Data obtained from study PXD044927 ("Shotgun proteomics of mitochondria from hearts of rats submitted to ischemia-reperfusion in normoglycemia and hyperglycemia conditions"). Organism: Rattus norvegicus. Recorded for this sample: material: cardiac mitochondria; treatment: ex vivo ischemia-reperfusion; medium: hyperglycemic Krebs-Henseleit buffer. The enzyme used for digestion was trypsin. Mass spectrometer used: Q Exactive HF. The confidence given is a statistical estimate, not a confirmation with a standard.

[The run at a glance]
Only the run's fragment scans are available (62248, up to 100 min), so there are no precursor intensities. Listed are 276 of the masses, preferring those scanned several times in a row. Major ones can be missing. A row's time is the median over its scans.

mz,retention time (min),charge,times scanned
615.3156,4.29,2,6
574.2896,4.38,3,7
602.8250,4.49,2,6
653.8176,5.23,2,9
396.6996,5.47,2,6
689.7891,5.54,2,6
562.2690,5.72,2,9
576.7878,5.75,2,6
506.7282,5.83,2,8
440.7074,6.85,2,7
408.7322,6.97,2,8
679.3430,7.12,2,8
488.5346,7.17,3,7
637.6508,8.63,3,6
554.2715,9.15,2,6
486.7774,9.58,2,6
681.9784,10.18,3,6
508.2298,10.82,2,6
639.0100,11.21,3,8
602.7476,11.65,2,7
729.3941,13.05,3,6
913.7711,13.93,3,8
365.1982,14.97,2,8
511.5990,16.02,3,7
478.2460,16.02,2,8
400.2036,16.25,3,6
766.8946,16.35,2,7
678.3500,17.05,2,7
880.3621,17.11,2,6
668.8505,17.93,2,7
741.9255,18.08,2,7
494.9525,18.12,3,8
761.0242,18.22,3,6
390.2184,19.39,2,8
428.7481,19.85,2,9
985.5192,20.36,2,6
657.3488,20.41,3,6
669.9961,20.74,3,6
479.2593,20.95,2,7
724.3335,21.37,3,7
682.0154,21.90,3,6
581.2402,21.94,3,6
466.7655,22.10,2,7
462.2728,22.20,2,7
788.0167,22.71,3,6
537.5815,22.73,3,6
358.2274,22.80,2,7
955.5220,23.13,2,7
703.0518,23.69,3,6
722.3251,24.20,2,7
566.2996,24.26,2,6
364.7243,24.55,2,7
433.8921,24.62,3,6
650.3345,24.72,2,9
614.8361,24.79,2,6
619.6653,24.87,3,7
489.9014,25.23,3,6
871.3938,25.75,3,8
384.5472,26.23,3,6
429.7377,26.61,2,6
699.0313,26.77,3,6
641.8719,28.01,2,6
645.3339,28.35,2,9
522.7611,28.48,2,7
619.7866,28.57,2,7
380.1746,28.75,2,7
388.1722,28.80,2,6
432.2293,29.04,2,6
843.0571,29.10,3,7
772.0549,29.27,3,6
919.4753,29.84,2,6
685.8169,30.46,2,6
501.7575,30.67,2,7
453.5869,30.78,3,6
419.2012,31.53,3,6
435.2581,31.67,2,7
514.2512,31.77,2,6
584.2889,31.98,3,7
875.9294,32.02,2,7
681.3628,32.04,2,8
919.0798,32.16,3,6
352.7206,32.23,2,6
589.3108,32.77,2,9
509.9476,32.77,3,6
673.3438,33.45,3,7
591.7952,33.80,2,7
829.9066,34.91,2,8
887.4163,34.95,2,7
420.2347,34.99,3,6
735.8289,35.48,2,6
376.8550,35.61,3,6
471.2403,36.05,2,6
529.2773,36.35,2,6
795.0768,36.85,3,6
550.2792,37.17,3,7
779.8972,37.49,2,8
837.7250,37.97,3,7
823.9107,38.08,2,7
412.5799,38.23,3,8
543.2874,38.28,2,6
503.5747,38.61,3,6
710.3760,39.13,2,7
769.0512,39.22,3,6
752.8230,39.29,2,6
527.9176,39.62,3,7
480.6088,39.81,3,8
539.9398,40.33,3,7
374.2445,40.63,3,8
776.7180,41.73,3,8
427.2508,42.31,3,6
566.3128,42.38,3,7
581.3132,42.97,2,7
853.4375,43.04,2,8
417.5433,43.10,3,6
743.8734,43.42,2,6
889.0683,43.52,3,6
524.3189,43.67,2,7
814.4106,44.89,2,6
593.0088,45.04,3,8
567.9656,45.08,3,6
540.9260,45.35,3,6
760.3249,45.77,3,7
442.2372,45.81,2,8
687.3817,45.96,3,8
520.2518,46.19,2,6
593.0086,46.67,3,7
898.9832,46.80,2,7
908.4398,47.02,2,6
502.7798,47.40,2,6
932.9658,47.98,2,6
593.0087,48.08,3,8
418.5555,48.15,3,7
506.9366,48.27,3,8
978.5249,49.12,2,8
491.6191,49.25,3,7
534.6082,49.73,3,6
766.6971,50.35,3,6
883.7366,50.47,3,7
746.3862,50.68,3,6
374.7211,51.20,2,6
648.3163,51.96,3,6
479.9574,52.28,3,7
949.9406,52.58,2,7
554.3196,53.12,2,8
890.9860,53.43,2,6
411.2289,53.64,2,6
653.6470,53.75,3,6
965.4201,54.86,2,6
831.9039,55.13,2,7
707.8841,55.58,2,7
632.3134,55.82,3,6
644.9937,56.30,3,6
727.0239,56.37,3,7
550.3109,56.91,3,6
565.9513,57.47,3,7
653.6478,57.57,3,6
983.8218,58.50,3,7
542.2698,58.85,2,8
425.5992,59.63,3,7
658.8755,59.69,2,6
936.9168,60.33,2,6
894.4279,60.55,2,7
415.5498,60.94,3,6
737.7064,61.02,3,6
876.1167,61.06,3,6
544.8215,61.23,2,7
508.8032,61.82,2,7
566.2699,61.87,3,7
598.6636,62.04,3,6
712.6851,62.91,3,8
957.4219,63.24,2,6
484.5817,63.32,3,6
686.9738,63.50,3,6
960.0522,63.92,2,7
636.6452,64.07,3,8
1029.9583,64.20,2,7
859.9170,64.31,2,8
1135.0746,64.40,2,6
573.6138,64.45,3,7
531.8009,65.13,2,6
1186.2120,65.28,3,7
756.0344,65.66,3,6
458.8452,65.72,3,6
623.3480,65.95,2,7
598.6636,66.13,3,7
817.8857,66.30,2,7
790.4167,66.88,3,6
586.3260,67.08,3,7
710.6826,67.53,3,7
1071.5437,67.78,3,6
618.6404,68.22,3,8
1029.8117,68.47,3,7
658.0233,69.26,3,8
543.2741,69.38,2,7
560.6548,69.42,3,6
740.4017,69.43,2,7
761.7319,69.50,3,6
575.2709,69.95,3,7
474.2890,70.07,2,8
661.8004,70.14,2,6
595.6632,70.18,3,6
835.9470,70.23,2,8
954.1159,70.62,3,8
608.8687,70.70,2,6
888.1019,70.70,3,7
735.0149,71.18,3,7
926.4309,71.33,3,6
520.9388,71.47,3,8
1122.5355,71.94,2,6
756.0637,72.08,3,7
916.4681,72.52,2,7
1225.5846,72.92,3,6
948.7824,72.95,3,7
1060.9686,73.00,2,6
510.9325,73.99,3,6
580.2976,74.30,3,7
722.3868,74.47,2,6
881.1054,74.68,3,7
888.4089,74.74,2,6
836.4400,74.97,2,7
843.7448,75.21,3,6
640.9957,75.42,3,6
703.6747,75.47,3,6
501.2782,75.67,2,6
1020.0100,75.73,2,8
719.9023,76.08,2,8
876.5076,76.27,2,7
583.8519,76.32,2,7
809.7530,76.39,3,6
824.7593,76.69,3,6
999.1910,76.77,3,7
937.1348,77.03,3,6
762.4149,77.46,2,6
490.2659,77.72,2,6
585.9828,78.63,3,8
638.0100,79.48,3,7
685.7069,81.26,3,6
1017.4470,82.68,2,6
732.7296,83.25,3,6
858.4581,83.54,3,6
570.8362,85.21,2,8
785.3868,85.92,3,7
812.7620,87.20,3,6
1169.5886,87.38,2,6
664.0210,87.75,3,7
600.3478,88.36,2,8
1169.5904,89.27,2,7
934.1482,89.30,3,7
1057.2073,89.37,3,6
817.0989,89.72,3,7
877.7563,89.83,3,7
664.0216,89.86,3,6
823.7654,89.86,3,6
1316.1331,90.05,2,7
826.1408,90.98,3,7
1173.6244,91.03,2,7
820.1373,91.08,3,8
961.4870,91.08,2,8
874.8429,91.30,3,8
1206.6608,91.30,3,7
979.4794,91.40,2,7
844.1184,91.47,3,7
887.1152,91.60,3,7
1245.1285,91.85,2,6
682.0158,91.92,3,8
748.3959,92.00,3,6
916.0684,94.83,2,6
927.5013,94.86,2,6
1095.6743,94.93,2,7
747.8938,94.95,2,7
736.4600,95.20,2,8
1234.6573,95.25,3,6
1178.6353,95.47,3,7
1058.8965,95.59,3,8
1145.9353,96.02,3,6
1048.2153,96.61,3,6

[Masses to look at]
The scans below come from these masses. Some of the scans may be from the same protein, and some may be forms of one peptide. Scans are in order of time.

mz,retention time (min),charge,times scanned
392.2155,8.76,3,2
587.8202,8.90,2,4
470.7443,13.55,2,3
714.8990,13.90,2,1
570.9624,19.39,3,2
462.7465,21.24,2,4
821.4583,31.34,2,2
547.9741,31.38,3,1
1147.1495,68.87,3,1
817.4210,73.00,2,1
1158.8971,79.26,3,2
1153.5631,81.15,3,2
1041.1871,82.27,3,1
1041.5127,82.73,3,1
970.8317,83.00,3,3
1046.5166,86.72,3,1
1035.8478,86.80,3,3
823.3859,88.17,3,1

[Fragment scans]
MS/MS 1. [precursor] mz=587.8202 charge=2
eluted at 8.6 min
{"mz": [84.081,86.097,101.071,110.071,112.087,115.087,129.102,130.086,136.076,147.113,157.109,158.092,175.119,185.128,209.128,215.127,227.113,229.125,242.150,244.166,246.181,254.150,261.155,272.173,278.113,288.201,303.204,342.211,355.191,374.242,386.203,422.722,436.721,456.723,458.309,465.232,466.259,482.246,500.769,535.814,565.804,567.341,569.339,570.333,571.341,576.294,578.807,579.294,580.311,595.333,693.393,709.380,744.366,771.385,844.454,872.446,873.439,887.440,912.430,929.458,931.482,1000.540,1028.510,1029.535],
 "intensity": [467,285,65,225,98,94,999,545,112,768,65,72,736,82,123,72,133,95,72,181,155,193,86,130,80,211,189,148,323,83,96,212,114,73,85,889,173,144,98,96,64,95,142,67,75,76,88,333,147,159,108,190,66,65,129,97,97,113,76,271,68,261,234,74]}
Interpreted peaks: 147.113 is y1 | 246.181 is y2 | 303.204 is y3 | 466.259 is y4 | 580.311 is y5 | 693.393 is y6 | 931.482 is y8 | 482.246 is b4 | 595.333 is b5 | 709.380 is b6 | 355.191 is b6^2 | 872.446 is b7 | 436.721 is b7^2 | 929.458 is b8 | 465.232 is b8^2 | 1028.510 is b9 | 129.102 is y1-18 | 130.086 is y1-17 | 227.113 is b2-17 | 912.430 is b8-17 | 456.723 is b8-17^2 | 578.807 is p-18^2 | 278.113 is internal NY | 84.081 is immonium K-17 | 86.097 is immonium L/I | 110.071 is immonium H | 112.087 is immonium R-17 | 136.076 is immonium Y
Interpretation: SRTHINYGVK
Conf.: 0.99
Runners-up: none found
Protein: Trifunctional enzyme subunit alpha, mitochondrial (Hadha, Q64428)

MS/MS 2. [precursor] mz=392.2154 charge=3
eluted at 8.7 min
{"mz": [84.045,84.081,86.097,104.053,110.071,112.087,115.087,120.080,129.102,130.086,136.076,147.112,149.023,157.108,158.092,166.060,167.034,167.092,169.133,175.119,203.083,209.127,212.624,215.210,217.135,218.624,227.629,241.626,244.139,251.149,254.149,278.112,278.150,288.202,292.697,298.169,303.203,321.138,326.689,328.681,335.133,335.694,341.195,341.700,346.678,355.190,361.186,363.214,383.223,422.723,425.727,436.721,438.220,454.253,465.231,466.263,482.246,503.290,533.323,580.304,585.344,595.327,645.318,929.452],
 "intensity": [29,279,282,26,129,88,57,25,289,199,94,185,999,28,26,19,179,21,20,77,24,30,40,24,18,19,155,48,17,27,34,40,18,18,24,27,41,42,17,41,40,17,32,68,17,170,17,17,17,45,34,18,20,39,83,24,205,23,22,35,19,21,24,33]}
Same neutral mass as scan 1, in a different charge state and at about the same time. Recurring here: scan 1's b6^2, b7^2, b8, b8^2, y1, y3, y4 and y5.
Interpreted peaks: 147.112 is y1 | 303.203 is y3 | 466.263 is y4 | 580.304 is y5 | 244.139 is b2 | 482.246 is b4 | 241.626 is b4^2 | 595.327 is b5 | 298.169 is b5^2 | 355.190 is b6^2 | 436.721 is b7^2 | 929.452 is b8 | 465.231 is b8^2 | 129.102 is y1-18 | 130.086 is y1-17 | 346.678 is b6-17^2 | 454.253 is a4 | 335.133 is internal NYG | 84.081 is immonium K-17 | 86.097 is immonium L/I | 110.071 is immonium H | 112.087 is immonium R-17 | 136.076 is immonium Y
Interpretation: SRTHINYGVK
Conf.: 0.99
Runners-up: none found
Protein: Trifunctional enzyme subunit alpha, mitochondrial (Hadha, Q64428)

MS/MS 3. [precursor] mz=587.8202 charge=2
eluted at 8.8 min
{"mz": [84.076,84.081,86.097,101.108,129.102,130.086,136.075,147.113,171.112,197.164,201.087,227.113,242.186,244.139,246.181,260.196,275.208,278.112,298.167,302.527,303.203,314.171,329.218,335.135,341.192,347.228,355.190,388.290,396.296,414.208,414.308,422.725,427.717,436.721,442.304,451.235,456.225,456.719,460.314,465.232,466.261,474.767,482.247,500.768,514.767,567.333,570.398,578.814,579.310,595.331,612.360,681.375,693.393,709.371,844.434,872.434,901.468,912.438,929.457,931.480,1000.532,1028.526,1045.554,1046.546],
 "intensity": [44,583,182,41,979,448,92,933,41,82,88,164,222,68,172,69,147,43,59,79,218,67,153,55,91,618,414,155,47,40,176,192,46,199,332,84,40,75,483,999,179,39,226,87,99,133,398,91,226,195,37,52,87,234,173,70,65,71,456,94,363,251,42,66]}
The same precursor as scan 1 and at about the same time. The peaks in common include scan 1's b8, b8^2, b9, y1, y2, y3, y4 and y6.
Interpreted peaks: 147.113 is y1 | 246.181 is y2 | 303.203 is y3 | 466.261 is y4 | 693.393 is y6 | 244.139 is b2 | 482.247 is b4 | 595.331 is b5 | 298.167 is b5^2 | 709.371 is b6 | 355.190 is b6^2 | 872.434 is b7 | 436.721 is b7^2 | 929.457 is b8 | 465.232 is b8^2 | 1028.526 is b9 | 514.767 is b9^2 | 129.102 is y1-18 | 130.086 is y1-17 | 227.113 is b2-17 | 427.717 is b7-18^2 | 912.438 is b8-17 | 456.225 is b8-18^2 | 456.719 is b8-17^2 | 567.333 is a5 | 681.375 is a6 | 901.468 is a8 | 1000.532 is a9 | 578.814 is p-18^2 | 579.310 is p-17^2 | 278.112 is internal NY | 335.135 is internal NYG | 84.081 is immonium K-17 | 86.097 is immonium L/I | 101.108 is immonium K | 136.075 is immonium Y
Interpretation: SRTHINYGVK
Conf.: 0.99
Runners-up: none found
Protein: Trifunctional enzyme subunit alpha, mitochondrial (Hadha, Q64428)

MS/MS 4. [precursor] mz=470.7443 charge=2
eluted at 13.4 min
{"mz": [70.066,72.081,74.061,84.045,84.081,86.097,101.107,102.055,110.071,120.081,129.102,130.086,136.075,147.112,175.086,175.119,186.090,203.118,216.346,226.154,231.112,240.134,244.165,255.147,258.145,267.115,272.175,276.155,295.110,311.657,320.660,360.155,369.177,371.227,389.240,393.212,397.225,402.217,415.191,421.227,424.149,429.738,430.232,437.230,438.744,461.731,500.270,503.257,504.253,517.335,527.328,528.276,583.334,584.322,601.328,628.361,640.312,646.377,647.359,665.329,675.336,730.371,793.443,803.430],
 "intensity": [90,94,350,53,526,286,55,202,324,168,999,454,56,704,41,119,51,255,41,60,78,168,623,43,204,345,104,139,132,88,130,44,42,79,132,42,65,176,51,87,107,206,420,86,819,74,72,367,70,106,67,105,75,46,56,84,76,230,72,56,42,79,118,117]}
Interpreted peaks: 147.112 is y1 | 276.155 is y2 | 389.240 is y3 | 517.335 is y4 | 646.377 is y5 | 793.443 is y6 | 397.225 is y6^2 | 295.110 is b2 | 424.149 is b3 | 665.329 is b5 | 129.102 is y1-18 | 130.086 is y1-17 | 258.145 is y2-18 | 371.227 is y3-18 | 628.361 is y5-18 | 231.112 is b2-64 | 360.155 is b3-64 | 601.328 is b5-64 | 730.371 is b6-64 | 267.115 is a2 | 438.744 is p-64^2 | 461.731 is p-18^2 | 500.270 is internal EKLE | 84.045 is immonium E-18 | 84.081 is immonium K-17 | 86.097 is immonium L/I | 101.107 is immonium K | 102.055 is immonium E | 120.081 is immonium F
Interpretation: M[+15.9949]FEKLEK
Conf.: 0.99
Runners-up: none found
Protein: Trifunctional enzyme subunit alpha, mitochondrial (Hadha, Q64428)

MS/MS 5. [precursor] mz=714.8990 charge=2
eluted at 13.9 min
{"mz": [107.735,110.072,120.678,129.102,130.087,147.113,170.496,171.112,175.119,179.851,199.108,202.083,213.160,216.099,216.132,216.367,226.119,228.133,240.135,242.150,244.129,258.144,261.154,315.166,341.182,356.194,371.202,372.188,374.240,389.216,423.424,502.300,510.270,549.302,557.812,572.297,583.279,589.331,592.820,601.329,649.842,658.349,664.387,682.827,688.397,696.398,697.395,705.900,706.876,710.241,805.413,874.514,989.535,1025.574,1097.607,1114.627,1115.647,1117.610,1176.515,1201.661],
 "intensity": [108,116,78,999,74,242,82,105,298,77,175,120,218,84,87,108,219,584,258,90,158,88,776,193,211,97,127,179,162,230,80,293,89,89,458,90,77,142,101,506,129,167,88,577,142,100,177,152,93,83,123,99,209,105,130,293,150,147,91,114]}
Interpreted peaks: 147.113 is y1 | 261.154 is y2 | 374.240 is y3 | 589.331 is y5 | 688.397 is y6 | 1114.627 is y10 | 557.812 is y10^2 | 1201.661 is y11 | 601.329 is y11^2 | 658.349 is y12^2 | 228.133 is b2 | 315.166 is b3 | 371.202 is b7^2 | 129.102 is y1-18 | 130.087 is y1-17 | 244.129 is y2-17 | 572.297 is y5-17 | 1097.607 is y10-17 | 549.302 is y10-17^2 | 592.820 is y11-17^2 | 649.842 is y12-17^2 | 202.083 is internal NS | 216.099 is internal NT | 216.132 is internal SK
Interpretation: INSPNSKVNTLNK
Conf.: 0.90
Runners-up: none found
Protein: Trifunctional enzyme subunit alpha, mitochondrial (Hadha, Q64428)

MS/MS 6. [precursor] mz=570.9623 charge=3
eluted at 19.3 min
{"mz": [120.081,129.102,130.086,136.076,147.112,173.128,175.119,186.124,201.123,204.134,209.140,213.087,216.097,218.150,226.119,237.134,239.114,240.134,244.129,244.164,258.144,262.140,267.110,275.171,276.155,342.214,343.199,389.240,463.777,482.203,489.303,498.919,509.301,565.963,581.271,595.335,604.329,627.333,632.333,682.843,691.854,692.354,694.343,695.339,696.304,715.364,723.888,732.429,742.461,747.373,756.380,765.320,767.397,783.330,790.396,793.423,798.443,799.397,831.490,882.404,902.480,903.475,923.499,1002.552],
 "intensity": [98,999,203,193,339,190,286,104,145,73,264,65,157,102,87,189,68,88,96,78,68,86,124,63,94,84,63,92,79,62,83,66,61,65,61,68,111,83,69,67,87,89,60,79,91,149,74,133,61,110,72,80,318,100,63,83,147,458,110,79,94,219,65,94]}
Relative to scan 4, the neutral mass is about 770.39 Da heavier. Recurring here: scan 4's y1, y2 and y3.
Interpreted peaks: 147.112 is y1 | 276.155 is y2 | 389.240 is y3 | 627.333 is y10^2 | 691.854 is y11^2 | 799.397 is y13^2 | 201.123 is b2 | 129.102 is y1-18 | 130.086 is y1-17 | 258.144 is y2-18 | 595.335 is y10-64^2 | 682.843 is y11-18^2 | 747.373 is y12-17^2 | 767.397 is y13-64^2 | 790.396 is y13-18^2 | 173.128 is a2 | 120.081 is immonium F | 692.354 is y11^2 isotope
Interpretation: ISQEGQKM[+15.9949]FEKLEK
Conf.: 0.99
Runners-up: none found
Protein: Trifunctional enzyme subunit alpha, mitochondrial (Hadha, Q64428)

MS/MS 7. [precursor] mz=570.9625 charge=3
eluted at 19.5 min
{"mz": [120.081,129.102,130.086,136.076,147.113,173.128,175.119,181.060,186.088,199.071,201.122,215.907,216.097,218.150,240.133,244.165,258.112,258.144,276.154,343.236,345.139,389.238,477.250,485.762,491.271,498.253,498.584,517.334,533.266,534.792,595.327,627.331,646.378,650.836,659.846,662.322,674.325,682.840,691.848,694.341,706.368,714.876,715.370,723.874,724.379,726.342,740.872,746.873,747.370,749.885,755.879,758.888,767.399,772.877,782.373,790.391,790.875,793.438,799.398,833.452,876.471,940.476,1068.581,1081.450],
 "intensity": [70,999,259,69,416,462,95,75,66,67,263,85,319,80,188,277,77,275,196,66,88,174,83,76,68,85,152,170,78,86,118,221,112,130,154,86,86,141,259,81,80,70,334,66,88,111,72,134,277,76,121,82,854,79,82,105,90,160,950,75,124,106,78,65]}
Same precursor as scan 6 and at about the same time. The peaks in common include scan 6's b2, y1, y2, y3, y10^2, y11^2 and y13^2.
Interpreted peaks: 147.113 is y1 | 276.154 is y2 | 389.238 is y3 | 517.334 is y4 | 646.378 is y5 | 793.438 is y6 | 940.476 is y7 | 1068.581 is y8 | 534.792 is y8^2 | 627.331 is y10^2 | 691.848 is y11^2 | 755.879 is y12^2 | 799.398 is y13^2 | 533.266 is y13^3 | 201.122 is b2 | 129.102 is y1-18 | 130.086 is y1-17 | 258.144 is y2-18 | 595.327 is y10-64^2 | 682.840 is y11-18^2 | 746.873 is y12-18^2 | 747.370 is y12-17^2 | 767.399 is y13-64^2 | 790.391 is y13-18^2 | 790.875 is y13-17^2 | 173.128 is a2 | 186.088 is internal GQ | 216.097 is internal SQ | 345.139 is internal SQE | 120.081 is immonium F
Interpretation: ISQEGQKM[+15.9949]FEKLEK
Conf.: 0.99
Runners-up: none found
Protein: Trifunctional enzyme subunit alpha, mitochondrial (Hadha, Q64428)

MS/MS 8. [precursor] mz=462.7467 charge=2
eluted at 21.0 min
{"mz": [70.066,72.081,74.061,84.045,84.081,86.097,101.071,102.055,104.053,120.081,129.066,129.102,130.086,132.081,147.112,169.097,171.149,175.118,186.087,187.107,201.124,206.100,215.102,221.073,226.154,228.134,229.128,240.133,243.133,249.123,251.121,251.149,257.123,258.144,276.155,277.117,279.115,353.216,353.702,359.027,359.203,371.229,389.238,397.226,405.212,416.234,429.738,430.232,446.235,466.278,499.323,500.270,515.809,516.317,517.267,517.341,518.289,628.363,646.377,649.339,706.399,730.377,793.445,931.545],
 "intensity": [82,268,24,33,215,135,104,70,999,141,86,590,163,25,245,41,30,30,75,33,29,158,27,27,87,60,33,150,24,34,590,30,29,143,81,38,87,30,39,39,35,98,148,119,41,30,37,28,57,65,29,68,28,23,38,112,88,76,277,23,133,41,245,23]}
Relative to scan 4, this peptide measures about 16.00 Da lighter. Recurring here: scan 4's y1, y2, y3, y5, y6 and y6^2. Shifted by that mass: that scan's b2 to 279.115, b5 to 649.339.
Interpreted peaks: 147.112 is y1 | 276.155 is y2 | 389.238 is y3 | 646.377 is y5 | 793.445 is y6 | 397.226 is y6^2 | 279.115 is b2 | 649.339 is b5 | 129.102 is y1-18 | 130.086 is y1-17 | 258.144 is y2-18 | 371.229 is y3-18 | 499.323 is y4-18 | 628.363 is y5-18 | 251.121 is a2 | 243.133 is internal LE | 249.123 is internal FE-28 | 277.117 is internal FE | 405.212 is internal FEK | 500.270 is internal EKLE | 84.045 is immonium E-18 | 84.081 is immonium K-17 | 86.097 is immonium L/I | 102.055 is immonium E | 104.053 is immonium M | 120.081 is immonium F
Interpretation: MFEKLEK
Conf.: 0.99
Runners-up: none found
Protein: Trifunctional enzyme subunit alpha, mitochondrial (Hadha, Q64428)

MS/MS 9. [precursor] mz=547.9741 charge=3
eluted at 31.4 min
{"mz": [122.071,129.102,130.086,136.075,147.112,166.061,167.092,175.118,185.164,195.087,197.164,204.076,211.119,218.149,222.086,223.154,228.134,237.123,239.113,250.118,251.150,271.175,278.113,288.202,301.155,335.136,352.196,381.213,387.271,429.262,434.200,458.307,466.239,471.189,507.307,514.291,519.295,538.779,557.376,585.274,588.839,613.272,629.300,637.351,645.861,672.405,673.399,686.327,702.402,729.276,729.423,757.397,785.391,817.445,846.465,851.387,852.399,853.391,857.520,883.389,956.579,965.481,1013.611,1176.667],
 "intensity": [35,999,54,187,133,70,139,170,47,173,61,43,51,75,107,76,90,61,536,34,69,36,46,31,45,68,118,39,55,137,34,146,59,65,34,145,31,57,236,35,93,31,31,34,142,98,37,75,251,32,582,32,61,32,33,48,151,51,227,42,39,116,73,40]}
Interpreted peaks: 175.118 is y1 | 288.202 is y2 | 387.271 is y3 | 458.307 is y4 | 557.376 is y5 | 672.405 is y6 | 729.423 is y7 | 857.520 is y8 | 429.262 is y8^2 | 956.579 is y9 | 1013.611 is y10 | 507.307 is y10^2 | 1176.667 is y11 | 588.839 is y11^2 | 645.861 is y12^2 | 702.402 is y13^2 | 514.291 is y14^3 | 239.113 is b2 | 352.196 is b3 | 466.239 is b4 | 629.300 is b5 | 686.327 is b6 | 785.391 is b7 | 271.175 is y2-17 | 637.351 is y12-17^2 | 211.119 is a2 | 757.397 is a7 | 223.154 is internal HI-28 | 228.134 is internal IN | 250.118 is internal NY-28 | 251.150 is internal HI | 278.113 is internal NY | 335.136 is internal NYG | 434.200 is internal NYGV | 136.075 is immonium Y
Interpretation: THINYGVKGDVAVIR
Conf.: 0.99
Runners-up: none found
Protein: Trifunctional enzyme subunit alpha, mitochondrial (Hadha, Q64428)

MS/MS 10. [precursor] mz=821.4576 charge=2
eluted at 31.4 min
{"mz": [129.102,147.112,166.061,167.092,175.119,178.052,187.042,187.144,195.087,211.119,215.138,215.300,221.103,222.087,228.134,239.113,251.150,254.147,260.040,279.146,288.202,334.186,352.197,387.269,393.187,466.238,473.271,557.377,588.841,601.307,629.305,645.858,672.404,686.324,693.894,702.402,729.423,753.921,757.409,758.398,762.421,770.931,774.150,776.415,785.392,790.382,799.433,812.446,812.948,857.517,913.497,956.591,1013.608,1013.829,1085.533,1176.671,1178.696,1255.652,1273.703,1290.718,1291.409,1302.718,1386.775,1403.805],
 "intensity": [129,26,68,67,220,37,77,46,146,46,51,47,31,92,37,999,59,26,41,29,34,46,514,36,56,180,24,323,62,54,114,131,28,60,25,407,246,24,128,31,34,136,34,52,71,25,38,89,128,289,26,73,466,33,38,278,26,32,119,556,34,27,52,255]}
Same neutral mass as scan 9, at another charge and at about the same time. The peaks in common include that scan's y7, y8, y9, y10, y11, y11^2, y12^2 and y13^2.
Interpreted peaks: 175.119 is y1 | 288.202 is y2 | 387.269 is y3 | 557.377 is y5 | 672.404 is y6 | 729.423 is y7 | 857.517 is y8 | 956.591 is y9 | 1013.608 is y10 | 1176.671 is y11 | 588.841 is y11^2 | 1290.718 is y12 | 645.858 is y12^2 | 1403.805 is y13 | 702.402 is y13^2 | 770.931 is y14^2 | 239.113 is b2 | 352.197 is b3 | 466.238 is b4 | 629.305 is b5 | 686.324 is b6 | 785.392 is b7 | 1085.533 is b10 | 1255.652 is b12 | 1386.775 is y13-17 | 693.894 is y13-17^2 | 762.421 is y14-17^2 | 221.103 is b2-18 | 334.186 is b3-18 | 211.119 is a2 | 601.307 is a5 | 812.446 is p-18^2 | 812.948 is p-17^2 | 228.134 is internal IN | 251.150 is internal HI
Interpretation: THINYGVKGDVAVIR
Conf.: 0.99
Runners-up: none found
Protein: Trifunctional enzyme subunit alpha, mitochondrial (Hadha, Q64428)

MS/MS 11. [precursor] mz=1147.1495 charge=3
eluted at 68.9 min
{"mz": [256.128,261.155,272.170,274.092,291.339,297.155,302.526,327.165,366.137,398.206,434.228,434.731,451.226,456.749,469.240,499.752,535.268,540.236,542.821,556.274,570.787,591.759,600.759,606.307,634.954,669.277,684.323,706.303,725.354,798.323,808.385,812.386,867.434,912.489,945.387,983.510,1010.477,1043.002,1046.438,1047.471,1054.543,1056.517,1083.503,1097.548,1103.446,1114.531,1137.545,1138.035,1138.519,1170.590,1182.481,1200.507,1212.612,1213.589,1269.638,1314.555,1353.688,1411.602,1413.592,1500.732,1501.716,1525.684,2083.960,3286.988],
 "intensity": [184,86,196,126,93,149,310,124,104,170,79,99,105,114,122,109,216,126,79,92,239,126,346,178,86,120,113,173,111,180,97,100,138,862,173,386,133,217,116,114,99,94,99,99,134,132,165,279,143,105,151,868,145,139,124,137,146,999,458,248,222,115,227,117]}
Interpreted peaks: 540.236 is y3 | 669.277 is y4 | 798.323 is y5 | 945.387 is y6 | 1046.438 is y7 | 1103.446 is y8 | 1200.507 is y9 | 600.759 is y9^2 | 1314.555 is y10 | 1411.602 is y11 | 706.303 is y11^2 | 256.128 is b3 | 327.165 is b4 | 398.206 is b5 | 469.240 is b6 | 556.274 is b7 | 684.323 is b9 | 1114.531 is b14 | 1182.481 is y9-18 | 591.759 is y9-18^2 | 451.226 is b6-18 | 808.385 is b11-18 | 297.155 is internal PGAA
Interpretation: TPGAAASGAAASSNDGNC[+125.0477]GC[+125.0477]LPNPGTFEEC[+125.0477]HR isolated at M+2
Conf.: 0.90
Runners-up: none found
Protein: Mitochondrial import receptor subunit TOM40 homolog (Tomm40, Q75Q40)

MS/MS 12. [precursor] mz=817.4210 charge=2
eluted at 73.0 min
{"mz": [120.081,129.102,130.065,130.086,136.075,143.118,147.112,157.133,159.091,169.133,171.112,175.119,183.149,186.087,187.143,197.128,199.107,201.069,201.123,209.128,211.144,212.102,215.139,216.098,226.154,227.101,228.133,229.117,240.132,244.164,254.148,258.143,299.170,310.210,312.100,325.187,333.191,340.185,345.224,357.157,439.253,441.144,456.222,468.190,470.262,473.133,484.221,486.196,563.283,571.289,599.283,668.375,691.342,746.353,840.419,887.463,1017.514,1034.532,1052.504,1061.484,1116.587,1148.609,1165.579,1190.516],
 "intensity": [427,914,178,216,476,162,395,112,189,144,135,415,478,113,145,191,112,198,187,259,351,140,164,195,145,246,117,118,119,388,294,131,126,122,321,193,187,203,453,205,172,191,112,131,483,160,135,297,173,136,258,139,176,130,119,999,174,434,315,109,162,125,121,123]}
Interpreted peaks: 147.112 is y1 | 563.283 is y5 | 691.342 is y6 | 887.463 is y8 | 1034.532 is y9 | 357.157 is b2 | 486.196 is b3 | 599.283 is b4 | 746.353 is b5 | 129.102 is y1-18 | 130.086 is y1-17 | 1017.514 is y9-17 | 468.190 is b3-18 | 201.069 is a1 | 571.289 is a4 | 325.187 is internal PVQ | 456.222 is internal PVQM | 120.081 is immonium F
Interpretation: C[+125.0477]KELFPVQMEGVK isolated at M+1
Conf.: 0.90
Runners-up: none found
Protein: Mitochondrial import receptor subunit TOM40 homolog (Tomm40, Q75Q40)

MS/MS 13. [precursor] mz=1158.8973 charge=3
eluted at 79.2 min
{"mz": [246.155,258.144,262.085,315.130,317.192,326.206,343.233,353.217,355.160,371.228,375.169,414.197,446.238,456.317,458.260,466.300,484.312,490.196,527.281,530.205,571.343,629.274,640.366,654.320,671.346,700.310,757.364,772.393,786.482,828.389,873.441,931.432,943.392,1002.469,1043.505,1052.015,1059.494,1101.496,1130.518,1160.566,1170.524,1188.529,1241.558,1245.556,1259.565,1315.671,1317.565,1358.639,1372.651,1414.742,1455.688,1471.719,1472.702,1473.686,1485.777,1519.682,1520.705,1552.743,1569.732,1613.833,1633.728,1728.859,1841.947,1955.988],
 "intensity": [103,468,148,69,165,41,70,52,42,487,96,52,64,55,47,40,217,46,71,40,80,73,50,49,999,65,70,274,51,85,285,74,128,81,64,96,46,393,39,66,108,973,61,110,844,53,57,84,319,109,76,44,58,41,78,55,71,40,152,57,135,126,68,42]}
Interpreted peaks: 246.155 is y2 | 317.192 is y3 | 446.238 is y4 | 671.346 is y6 | 772.393 is y7 | 873.441 is y8 | 1101.496 is y9 | 1188.529 is y10 | 1259.565 is y11 | 1372.651 is y12 | 1519.682 is y13 | 1633.728 is y14 | 258.144 is b3 | 371.228 is b4 | 484.312 is b5 | 571.343 is b6 | 1315.671 is b12 | 1414.742 is b13 | 1485.777 is b14 | 1613.833 is b16 | 1728.859 is b17 | 1841.947 is b18 | 1955.988 is b19 | 1052.015 is b20^2 | 654.320 is y6-17 | 1170.524 is y10-18 | 1241.558 is y11-18 | 1455.688 is y13-64 | 1569.732 is y14-64 | 353.217 is b4-18 | 466.300 is b5-18 | 640.366 is b7-18 | 1043.505 is b20-17^2 | 343.233 is a4 | 456.317 is a5 | 262.085 is internal NM[+15.9949] | 315.130 is internal AGAD | 355.160 is internal PQE | 375.169 is internal INM[+15.9949] | 414.197 is internal ADIN | 490.196 is internal DINM[+15.9949] | 530.205 is internal PGC[+125.0477]F | 629.274 is internal PGC[+125.0477]FV | 700.310 is internal PGC[+125.0477]FVA
Interpretation: SAVLISSKPGC[+125.0477]FVAGADINM[+15.9949]LASC[+125.0477]TTPQEAAR
Conf.: 0.99
Runners-up: none found
Protein: Trifunctional enzyme subunit alpha, mitochondrial (Hadha, Q64428)

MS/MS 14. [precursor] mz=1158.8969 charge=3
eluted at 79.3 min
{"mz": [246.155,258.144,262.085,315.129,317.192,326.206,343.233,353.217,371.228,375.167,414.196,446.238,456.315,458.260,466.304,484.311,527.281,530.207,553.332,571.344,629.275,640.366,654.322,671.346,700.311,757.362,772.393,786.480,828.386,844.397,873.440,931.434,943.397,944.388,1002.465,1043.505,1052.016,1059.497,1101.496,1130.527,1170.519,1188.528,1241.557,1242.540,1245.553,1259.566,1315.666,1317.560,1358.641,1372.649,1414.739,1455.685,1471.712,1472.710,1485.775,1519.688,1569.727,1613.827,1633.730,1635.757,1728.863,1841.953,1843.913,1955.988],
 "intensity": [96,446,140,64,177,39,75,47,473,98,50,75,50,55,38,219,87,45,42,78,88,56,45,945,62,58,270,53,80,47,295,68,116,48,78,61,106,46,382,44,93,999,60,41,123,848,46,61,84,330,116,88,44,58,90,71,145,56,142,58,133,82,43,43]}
The same precursor as scan 13 and at about the same time. The peaks in common include scan 13's y7, y8, y9, y10, y11, y12, y13 and y14.
Interpreted peaks: 246.155 is y2 | 317.192 is y3 | 446.238 is y4 | 671.346 is y6 | 772.393 is y7 | 873.440 is y8 | 1101.496 is y9 | 1188.528 is y10 | 1259.566 is y11 | 1372.649 is y12 | 1519.688 is y13 | 1633.730 is y14 | 258.144 is b3 | 371.228 is b4 | 484.311 is b5 | 571.344 is b6 | 1315.666 is b12 | 1414.739 is b13 | 1485.775 is b14 | 1613.827 is b16 | 1728.863 is b17 | 1841.953 is b18 | 1955.988 is b19 | 1052.016 is b20^2 | 654.322 is y6-17 | 1170.519 is y10-18 | 1241.557 is y11-18 | 1242.540 is y11-17 | 1455.685 is y13-64 | 1569.727 is y14-64 | 353.217 is b4-18 | 466.304 is b5-18 | 553.332 is b6-18 | 640.366 is b7-18 | 1043.505 is b20-17^2 | 343.233 is a4 | 456.315 is a5 | 262.085 is internal NM[+15.9949] | 315.129 is internal AGAD | 375.167 is internal INM[+15.9949] | 414.196 is internal ADIN | 530.207 is internal PGC[+125.0477]F | 629.275 is internal PGC[+125.0477]FV | 700.311 is internal PGC[+125.0477]FVA
Interpretation: SAVLISSKPGC[+125.0477]FVAGADINM[+15.9949]LASC[+125.0477]TTPQEAAR
Conf.: 0.99
Runners-up: none found
Protein: Trifunctional enzyme subunit alpha, mitochondrial (Hadha, Q64428)

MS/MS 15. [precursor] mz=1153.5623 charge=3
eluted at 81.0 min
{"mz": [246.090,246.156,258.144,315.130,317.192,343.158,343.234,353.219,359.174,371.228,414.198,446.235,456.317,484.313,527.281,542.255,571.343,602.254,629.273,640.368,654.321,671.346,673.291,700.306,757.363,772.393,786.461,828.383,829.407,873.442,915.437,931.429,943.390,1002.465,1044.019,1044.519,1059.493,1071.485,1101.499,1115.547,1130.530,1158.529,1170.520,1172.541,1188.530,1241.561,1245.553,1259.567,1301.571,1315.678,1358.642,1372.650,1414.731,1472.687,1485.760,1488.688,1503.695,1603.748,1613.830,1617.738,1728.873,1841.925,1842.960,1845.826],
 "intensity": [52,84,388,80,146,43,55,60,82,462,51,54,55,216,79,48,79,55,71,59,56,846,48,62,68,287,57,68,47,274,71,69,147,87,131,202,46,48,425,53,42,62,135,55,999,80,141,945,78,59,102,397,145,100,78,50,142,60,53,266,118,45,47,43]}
Compared with scan 14, this peptide measures about 16.00 Da lighter. The peaks in common include that scan's y4, y6, y7, y8, y9, y10, y11 and y12. Moved by the same mass, divided by the ion's charge: that scan's b20^2 to 1044.019, y13 to 1503.695, y14 to 1617.738.
Interpreted peaks: 246.156 is y2 | 317.192 is y3 | 446.235 is y4 | 671.346 is y6 | 772.393 is y7 | 873.442 is y8 | 1101.499 is y9 | 1188.530 is y10 | 1259.567 is y11 | 1372.650 is y12 | 1503.695 is y13 | 1617.738 is y14 | 258.144 is b3 | 371.228 is b4 | 484.313 is b5 | 571.343 is b6 | 1315.678 is b12 | 1414.731 is b13 | 1485.760 is b14 | 1613.830 is b16 | 1728.873 is b17 | 1044.019 is b20^2 | 654.321 is y6-17 | 1170.520 is y10-18 | 1241.561 is y11-18 | 353.219 is b4-18 | 640.368 is b7-18 | 343.234 is a4 | 456.317 is a5 | 246.090 is internal NM | 315.130 is internal AGAD | 343.158 is internal DIN | 359.174 is internal INM | 414.198 is internal ADIN | 629.273 is internal PGC[+125.0477]FV | 700.306 is internal PGC[+125.0477]FVA | 1044.519 is b20^2 isotope
Interpretation: SAVLISSKPGC[+125.0477]FVAGADINMLASC[+125.0477]TTPQEAAR
Conf.: 0.99
Runners-up: none found
Protein: Trifunctional enzyme subunit alpha, mitochondrial (Hadha, Q64428)

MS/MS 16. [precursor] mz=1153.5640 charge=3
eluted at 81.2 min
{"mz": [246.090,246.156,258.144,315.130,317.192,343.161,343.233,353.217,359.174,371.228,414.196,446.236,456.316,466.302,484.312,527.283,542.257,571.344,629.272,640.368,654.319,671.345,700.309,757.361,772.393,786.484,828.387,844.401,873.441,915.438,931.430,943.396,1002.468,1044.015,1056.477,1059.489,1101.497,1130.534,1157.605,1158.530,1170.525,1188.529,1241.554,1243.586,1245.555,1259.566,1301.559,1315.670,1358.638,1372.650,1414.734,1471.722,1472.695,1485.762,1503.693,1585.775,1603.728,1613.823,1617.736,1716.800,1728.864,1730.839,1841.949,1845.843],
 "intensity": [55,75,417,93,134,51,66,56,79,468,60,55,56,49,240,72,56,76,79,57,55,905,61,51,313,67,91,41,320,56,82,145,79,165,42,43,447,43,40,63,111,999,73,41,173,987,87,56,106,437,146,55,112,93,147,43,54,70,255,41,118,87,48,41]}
Same precursor as scan 15 and at about the same time. The peaks in common include scan 15's y7, y8, y9, y10, y11, y12, y13 and y14.
Interpreted peaks: 246.156 is y2 | 317.192 is y3 | 446.236 is y4 | 671.345 is y6 | 772.393 is y7 | 873.441 is y8 | 1101.497 is y9 | 1188.529 is y10 | 1259.566 is y11 | 1372.650 is y12 | 1503.693 is y13 | 1617.736 is y14 | 1845.843 is y16 | 258.144 is b3 | 371.228 is b4 | 484.312 is b5 | 571.344 is b6 | 1315.670 is b12 | 1414.734 is b13 | 1485.762 is b14 | 1613.823 is b16 | 1728.864 is b17 | 1841.949 is b18 | 1044.015 is b20^2 | 654.319 is y6-17 | 1170.525 is y10-18 | 1241.554 is y11-18 | 353.217 is b4-18 | 466.302 is b5-18 | 640.368 is b7-18 | 343.233 is a4 | 456.316 is a5 | 246.090 is internal NM | 315.130 is internal AGAD | 343.161 is internal DIN | 359.174 is internal INM | 414.196 is internal ADIN | 629.272 is internal PGC[+125.0477]FV | 700.309 is internal PGC[+125.0477]FVA
Interpretation: SAVLISSKPGC[+125.0477]FVAGADINMLASC[+125.0477]TTPQEAAR
Conf.: 0.99
Runners-up: none found
Protein: Trifunctional enzyme subunit alpha, mitochondrial (Hadha, Q64428)

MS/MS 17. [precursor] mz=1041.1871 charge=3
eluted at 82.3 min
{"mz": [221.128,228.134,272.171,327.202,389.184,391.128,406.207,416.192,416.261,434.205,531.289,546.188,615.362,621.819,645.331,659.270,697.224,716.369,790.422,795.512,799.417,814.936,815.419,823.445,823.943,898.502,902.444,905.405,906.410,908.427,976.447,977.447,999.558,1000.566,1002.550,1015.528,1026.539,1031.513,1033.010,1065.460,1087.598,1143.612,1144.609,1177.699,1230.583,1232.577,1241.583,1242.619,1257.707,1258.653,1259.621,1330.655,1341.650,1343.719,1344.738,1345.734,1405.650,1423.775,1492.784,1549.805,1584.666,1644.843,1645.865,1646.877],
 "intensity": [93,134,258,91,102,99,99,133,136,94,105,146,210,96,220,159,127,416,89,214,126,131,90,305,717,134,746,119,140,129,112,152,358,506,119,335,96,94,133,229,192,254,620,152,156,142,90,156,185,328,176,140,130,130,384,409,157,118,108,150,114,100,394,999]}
Interpreted peaks: 416.261 is y3 | 531.289 is y4 | 645.331 is y5 | 716.369 is y6 | 902.444 is y7 | 1015.528 is y8 | 1405.650 is y11 | 898.502 is b8 | 1242.619 is b11 | 621.819 is b11^2 | 1241.583 is y10-17 | 1341.650 is y11-64 | 1230.583 is b21-17^2 | 391.128 is internal M[+15.9949]NE
Interpretation: VNTLNKEVQSEFVEVM[+15.9949]NEIWANDQIR
Conf.: 0.90
Runners-up: none found
Protein: Trifunctional enzyme subunit alpha, mitochondrial (Hadha, Q64428)

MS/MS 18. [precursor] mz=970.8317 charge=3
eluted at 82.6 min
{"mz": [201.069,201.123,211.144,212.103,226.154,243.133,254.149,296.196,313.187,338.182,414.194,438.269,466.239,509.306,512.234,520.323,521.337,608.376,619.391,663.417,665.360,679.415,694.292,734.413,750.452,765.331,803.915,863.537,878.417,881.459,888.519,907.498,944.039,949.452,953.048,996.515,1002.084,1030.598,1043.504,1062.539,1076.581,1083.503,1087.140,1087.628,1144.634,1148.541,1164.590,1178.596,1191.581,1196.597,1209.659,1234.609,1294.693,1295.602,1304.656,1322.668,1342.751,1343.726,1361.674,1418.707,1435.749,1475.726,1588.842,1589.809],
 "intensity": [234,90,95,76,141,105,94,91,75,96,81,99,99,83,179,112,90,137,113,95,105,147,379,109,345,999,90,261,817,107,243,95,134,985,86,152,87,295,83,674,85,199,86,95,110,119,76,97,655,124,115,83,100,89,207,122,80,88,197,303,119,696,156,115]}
Interpreted peaks: 338.182 is y2 | 466.239 is y3 | 694.292 is y4 | 765.331 is y5 | 878.417 is y6 | 949.452 is y7 | 1062.539 is y8 | 1191.581 is y9 | 1304.656 is y10 | 1361.674 is y11 | 1418.707 is y12 | 1475.726 is y13 | 313.187 is b3 | 509.306 is b5 | 608.376 is b6 | 679.415 is b7 | 750.452 is b8 | 863.537 is b9 | 1322.668 is b13 | 1435.749 is b14 | 803.915 is b17^2 | 1589.809 is b17-17 | 201.123 is internal IS | 226.154 is internal PK | 243.133 is internal LE | 296.196 is internal PVV | 438.269 is internal PVVAA
Interpretation: SPKPVVAAISGSC[+125.0477]LGGGLELAIAC[+125.0477]QYR
Conf.: 0.99
Runners-up: none found
Protein: Trifunctional enzyme subunit alpha, mitochondrial (Hadha, Q64428)

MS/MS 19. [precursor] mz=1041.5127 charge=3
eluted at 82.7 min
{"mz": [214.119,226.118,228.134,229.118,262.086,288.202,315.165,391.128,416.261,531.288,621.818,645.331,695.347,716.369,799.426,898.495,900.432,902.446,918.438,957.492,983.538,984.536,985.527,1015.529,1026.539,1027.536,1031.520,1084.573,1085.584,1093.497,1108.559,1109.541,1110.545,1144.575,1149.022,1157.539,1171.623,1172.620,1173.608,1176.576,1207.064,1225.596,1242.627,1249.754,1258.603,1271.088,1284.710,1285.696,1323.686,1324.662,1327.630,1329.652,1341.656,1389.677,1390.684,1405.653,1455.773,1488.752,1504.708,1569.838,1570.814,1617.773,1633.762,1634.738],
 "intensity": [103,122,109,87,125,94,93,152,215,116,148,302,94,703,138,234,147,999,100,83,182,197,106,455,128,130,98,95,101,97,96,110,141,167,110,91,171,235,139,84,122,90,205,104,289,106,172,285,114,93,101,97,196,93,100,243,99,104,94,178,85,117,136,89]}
Interpreted peaks: 288.202 is y2 | 416.261 is y3 | 531.288 is y4 | 645.331 is y5 | 716.369 is y6 | 902.446 is y7 | 1015.529 is y8 | 1144.575 is y9 | 1258.603 is y10 | 1405.653 is y11 | 1504.708 is y12 | 1633.762 is y13 | 214.119 is b2 | 315.165 is b3 | 799.426 is b7 | 898.495 is b8 | 1242.627 is b11 | 621.818 is b11^2 | 1389.677 is b12 | 695.347 is b12^2 | 1488.752 is b13 | 1110.545 is b19^2 | 1341.656 is y11-64 | 1225.596 is b11-17 | 228.134 is internal LN | 229.118 is internal EV | 262.086 is internal M[+15.9949]N | 391.128 is internal M[+15.9949]NE | 1390.684 is b12 isotope
Interpretation: VNTLNKEVQSEFVEVM[+15.9949]NEIWANDQIR isolated at M+1
Conf.: 0.99
Runners-up: none found
Protein: Trifunctional enzyme subunit alpha, mitochondrial (Hadha, Q64428)

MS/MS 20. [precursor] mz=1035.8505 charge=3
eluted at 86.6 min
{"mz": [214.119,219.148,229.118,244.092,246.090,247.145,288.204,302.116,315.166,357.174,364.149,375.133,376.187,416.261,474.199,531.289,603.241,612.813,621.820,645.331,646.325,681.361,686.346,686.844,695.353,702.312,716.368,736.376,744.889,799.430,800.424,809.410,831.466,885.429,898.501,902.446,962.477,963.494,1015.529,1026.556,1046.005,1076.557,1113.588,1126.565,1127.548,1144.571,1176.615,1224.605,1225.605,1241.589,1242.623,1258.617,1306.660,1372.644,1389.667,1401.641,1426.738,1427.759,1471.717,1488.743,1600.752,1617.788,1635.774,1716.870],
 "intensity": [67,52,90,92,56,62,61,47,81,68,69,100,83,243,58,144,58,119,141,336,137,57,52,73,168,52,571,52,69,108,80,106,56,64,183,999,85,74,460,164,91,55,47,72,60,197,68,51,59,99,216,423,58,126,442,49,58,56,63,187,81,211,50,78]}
Against scan 17, the neutral mass is about 16.01 Da lighter. The peaks in common include that scan's b11, b11^2, y3, y4, y5, y6, y7 and y8. Moved by the same mass: that scan's y11 to 1389.667.
Interpreted peaks: 288.204 is y2 | 416.261 is y3 | 531.289 is y4 | 645.331 is y5 | 716.368 is y6 | 902.446 is y7 | 1015.529 is y8 | 1144.571 is y9 | 1258.617 is y10 | 1389.667 is y11 | 214.119 is b2 | 315.166 is b3 | 799.430 is b7 | 898.501 is b8 | 1026.556 is b9 | 1113.588 is b10 | 1242.623 is b11 | 621.820 is b11^2 | 695.353 is b12^2 | 744.889 is b13^2 | 809.410 is b14^2 | 1716.870 is b15 | 1046.005 is b18^2 | 885.429 is y7-17 | 1126.565 is y9-18 | 1127.548 is y9-17 | 1241.589 is y10-17 | 1372.644 is y11-17 | 1600.752 is y13-17 | 1225.605 is b11-17 | 612.813 is b11-18^2 | 686.346 is b12-18^2 | 686.844 is b12-17^2 | 736.376 is b13-17^2 | 219.148 is internal FV-28 | 229.118 is internal EV | 244.092 is internal NE | 246.090 is internal MN | 247.145 is internal FV | 357.174 is internal EVQ | 364.149 is internal SEF | 375.133 is internal MNE | 376.187 is internal EFV | 474.199 is internal EVMN
Interpretation: VNTLNKEVQSEFVEVMNEIWANDQIR
Conf.: 0.99
Runners-up: none found
Protein: Trifunctional enzyme subunit alpha, mitochondrial (Hadha, Q64428)

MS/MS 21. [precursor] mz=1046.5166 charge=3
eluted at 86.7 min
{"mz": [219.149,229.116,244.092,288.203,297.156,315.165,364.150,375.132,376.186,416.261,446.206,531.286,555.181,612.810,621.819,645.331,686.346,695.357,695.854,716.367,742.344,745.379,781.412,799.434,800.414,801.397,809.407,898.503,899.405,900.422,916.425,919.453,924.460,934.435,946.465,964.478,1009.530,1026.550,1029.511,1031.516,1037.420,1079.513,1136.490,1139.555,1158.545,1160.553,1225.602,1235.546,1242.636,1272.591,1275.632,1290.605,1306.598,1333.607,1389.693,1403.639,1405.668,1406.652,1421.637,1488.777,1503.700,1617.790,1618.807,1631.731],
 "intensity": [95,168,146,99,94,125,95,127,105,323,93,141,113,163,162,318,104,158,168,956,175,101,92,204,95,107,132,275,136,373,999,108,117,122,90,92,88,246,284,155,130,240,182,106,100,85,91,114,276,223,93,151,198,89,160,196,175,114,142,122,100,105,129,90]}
Compared with scan 20, the neutral mass is about 32.00 Da heavier. Shared peaks include that scan's b11^2, b12^2, b14^2, y2, y3, y4, y5 and y6. Shifted by that mass: that scan's y7 to 934.435, y10 to 1290.605, y11 to 1421.637.
Interpreted peaks: 288.203 is y2 | 416.261 is y3 | 531.286 is y4 | 645.331 is y5 | 716.367 is y6 | 934.435 is y7 | 1290.605 is y10 | 1421.637 is y11 | 315.165 is b3 | 799.434 is b7 | 898.503 is b8 | 1026.550 is b9 | 1242.636 is b11 | 621.819 is b11^2 | 1389.693 is b12 | 695.357 is b12^2 | 1488.777 is b13 | 1617.790 is b14 | 809.407 is b14^2 | 924.460 is b16^2 | 916.425 is y7-18 | 1029.511 is y8-18 | 1158.545 is y9-18 | 1272.591 is y10-18 | 1403.639 is y11-18 | 1503.700 is y12-17 | 1631.731 is y13-18 | 297.156 is b3-18 | 781.412 is b7-18 | 1009.530 is b9-17 | 1225.602 is b11-17 | 612.810 is b11-18^2 | 686.346 is b12-18^2 | 800.414 is b14-18^2 | 229.116 is internal EV | 244.092 is internal NE | 364.150 is internal SEF | 375.132 is internal MNE | 376.186 is internal EFV | 695.854 is b12^2 isotope
Interpretation: VNTLNKEVQSEFVEVMNEIW[+31.9898]ANDQIR
Conf.: 0.90
Runners-up: none found
Protein: Trifunctional enzyme subunit alpha, mitochondrial (Hadha, Q64428)

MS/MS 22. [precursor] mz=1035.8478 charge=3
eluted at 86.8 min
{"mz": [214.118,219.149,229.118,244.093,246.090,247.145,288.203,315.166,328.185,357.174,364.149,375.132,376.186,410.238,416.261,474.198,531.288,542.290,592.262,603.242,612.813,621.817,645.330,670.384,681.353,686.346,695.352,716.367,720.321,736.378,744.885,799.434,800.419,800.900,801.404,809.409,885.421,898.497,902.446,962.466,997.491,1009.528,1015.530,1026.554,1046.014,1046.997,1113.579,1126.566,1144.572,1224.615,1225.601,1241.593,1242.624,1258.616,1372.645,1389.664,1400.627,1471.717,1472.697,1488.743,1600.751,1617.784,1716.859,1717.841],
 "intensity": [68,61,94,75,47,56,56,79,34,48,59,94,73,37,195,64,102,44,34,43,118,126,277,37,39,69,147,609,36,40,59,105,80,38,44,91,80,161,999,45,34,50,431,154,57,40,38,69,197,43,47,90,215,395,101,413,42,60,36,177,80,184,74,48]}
The same precursor as scan 20 and at about the same time. The peaks in common include scan 20's y4, y5, y6, y7, y8, y9, y10 and y11.
Interpreted peaks: 288.203 is y2 | 416.261 is y3 | 531.288 is y4 | 645.330 is y5 | 716.367 is y6 | 902.446 is y7 | 1015.530 is y8 | 1144.572 is y9 | 1258.616 is y10 | 1389.664 is y11 | 214.118 is b2 | 315.166 is b3 | 542.290 is b5 | 670.384 is b6 | 799.434 is b7 | 898.497 is b8 | 1026.554 is b9 | 1113.579 is b10 | 1242.624 is b11 | 621.817 is b11^2 | 695.352 is b12^2 | 744.885 is b13^2 | 809.409 is b14^2 | 1716.859 is b15 | 1046.014 is b18^2 | 885.421 is y7-17 | 1126.566 is y9-18 | 1241.593 is y10-17 | 1600.751 is y13-17 | 410.238 is b4-18 | 1009.528 is b9-17 | 1224.615 is b11-18 | 1225.601 is b11-17 | 612.813 is b11-18^2 | 686.346 is b12-18^2 | 736.378 is b13-17^2 | 800.900 is b14-17^2 | 219.149 is internal FV-28 | 229.118 is internal EV | 244.093 is internal NE | 246.090 is internal MN | 247.145 is internal FV | 328.185 is internal VEV | 357.174 is internal EVQ | 364.149 is internal SEF | 375.132 is internal MNE | 376.186 is internal EFV | 474.198 is internal EVMN | 801.404 is b14-17^2 isotope
Interpretation: VNTLNKEVQSEFVEVMNEIWANDQIR
Conf.: 0.99
Runners-up: none found
Protein: Trifunctional enzyme subunit alpha, mitochondrial (Hadha, Q64428)

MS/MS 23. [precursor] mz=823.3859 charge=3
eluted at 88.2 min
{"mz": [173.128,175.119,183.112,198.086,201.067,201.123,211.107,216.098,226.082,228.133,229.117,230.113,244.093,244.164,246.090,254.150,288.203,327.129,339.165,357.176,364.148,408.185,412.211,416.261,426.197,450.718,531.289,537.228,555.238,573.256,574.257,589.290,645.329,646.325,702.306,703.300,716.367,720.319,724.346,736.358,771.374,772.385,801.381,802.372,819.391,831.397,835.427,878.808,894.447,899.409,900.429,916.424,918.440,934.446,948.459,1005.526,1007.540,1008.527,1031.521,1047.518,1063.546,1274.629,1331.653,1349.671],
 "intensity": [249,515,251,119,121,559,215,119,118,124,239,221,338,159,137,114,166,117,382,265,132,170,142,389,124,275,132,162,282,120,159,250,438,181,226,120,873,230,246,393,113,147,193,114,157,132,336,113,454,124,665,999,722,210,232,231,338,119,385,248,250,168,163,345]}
Relative to scan 17, the neutral mass is about 653.40 Da lighter. The peaks in common include scan 17's y3, y4, y5 and y6.
Interpreted peaks: 175.119 is y1 | 288.203 is y2 | 416.261 is y3 | 531.289 is y4 | 645.329 is y5 | 716.367 is y6 | 918.440 is y7 | 1031.521 is y8 | 1274.629 is y10 | 948.459 is y15^2 | 229.117 is b2 | 357.176 is b3 | 573.256 is b5 | 720.319 is b6 | 819.391 is b7 | 900.429 is y7-18 | 450.718 is y7-18^2 | 211.107 is b2-18 | 339.165 is b3-18 | 426.197 is b4-18 | 555.238 is b5-18 | 702.306 is b6-18 | 703.300 is b6-17 | 801.381 is b7-18 | 802.372 is b7-17 | 201.123 is a2 | 198.086 is internal QS-18 | 216.098 is internal QS | 226.082 is internal NE-18 | 228.133 is internal VQ | 244.093 is internal NE | 364.148 is internal SEF
Interpretation: EVQSEFVEVM[+15.9949]NEIW[+15.9949]ANDQIR
Conf.: 0.90
Runners-up: none found
Protein: Trifunctional enzyme subunit alpha, mitochondrial (Hadha, Q64428)

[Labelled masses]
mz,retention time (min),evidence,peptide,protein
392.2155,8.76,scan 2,SRTHINYGVK,Hadha
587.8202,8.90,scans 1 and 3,SRTHINYGVK,Hadha
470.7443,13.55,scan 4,M[+15.9949]FEKLEK,Hadha
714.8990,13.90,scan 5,INSPNSKVNTLNK,Hadha
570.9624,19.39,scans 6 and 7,ISQEGQKM[+15.9949]FEKLEK,Hadha
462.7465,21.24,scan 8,MFEKLEK,Hadha
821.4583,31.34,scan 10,THINYGVKGDVAVIR,Hadha
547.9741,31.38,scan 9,THINYGVKGDVAVIR,Hadha
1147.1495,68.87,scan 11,TPGAAASGAAASSNDGNC[+125.0477]GC[+125.0477]LPNPGTFEEC[+125.0477]HR isolated at M+2,Tomm40
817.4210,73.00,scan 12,C[+125.0477]KELFPVQMEGVK isolated at M+1,Tomm40
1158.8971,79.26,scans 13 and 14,SAVLISSKPGC[+125.0477]FVAGADINM[+15.9949]LASC[+125.0477]TTPQEAAR,Hadha
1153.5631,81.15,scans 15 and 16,SAVLISSKPGC[+125.0477]FVAGADINMLASC[+125.0477]TTPQEAAR,Hadha
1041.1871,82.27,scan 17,VNTLNKEVQSEFVEVM[+15.9949]NEIWANDQIR,Hadha
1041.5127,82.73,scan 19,VNTLNKEVQSEFVEVM[+15.9949]NEIWANDQIR isolated at M+1,Hadha
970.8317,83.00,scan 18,SPKPVVAAISGSC[+125.0477]LGGGLELAIAC[+125.0477]QYR,Hadha
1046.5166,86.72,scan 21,VNTLNKEVQSEFVEVMNEIW[+31.9898]ANDQIR,Hadha
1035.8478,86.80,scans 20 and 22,VNTLNKEVQSEFVEVMNEIWANDQIR,Hadha
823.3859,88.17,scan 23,EVQSEFVEVM[+15.9949]NEIW[+15.9949]ANDQIR,Hadha

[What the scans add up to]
- Scans 1, 2, 3, 4, 5, 6, 7, 8, 9, 10, 13, 14, 15, 16, 17, 18, 19, 20, 21, 22 and 23: 9 peptides of Trifunctional enzyme subunit alpha, mitochondrial (Hadha, Q64428). These scans cover residues 37-159 of its 763 residues.
- Scans 11 and 12: 2 peptides of Mitochondrial import receptor subunit TOM40 homolog (Tomm40, Q75Q40). These scans cover residues 57-88 and 90-102 of its 361 residues.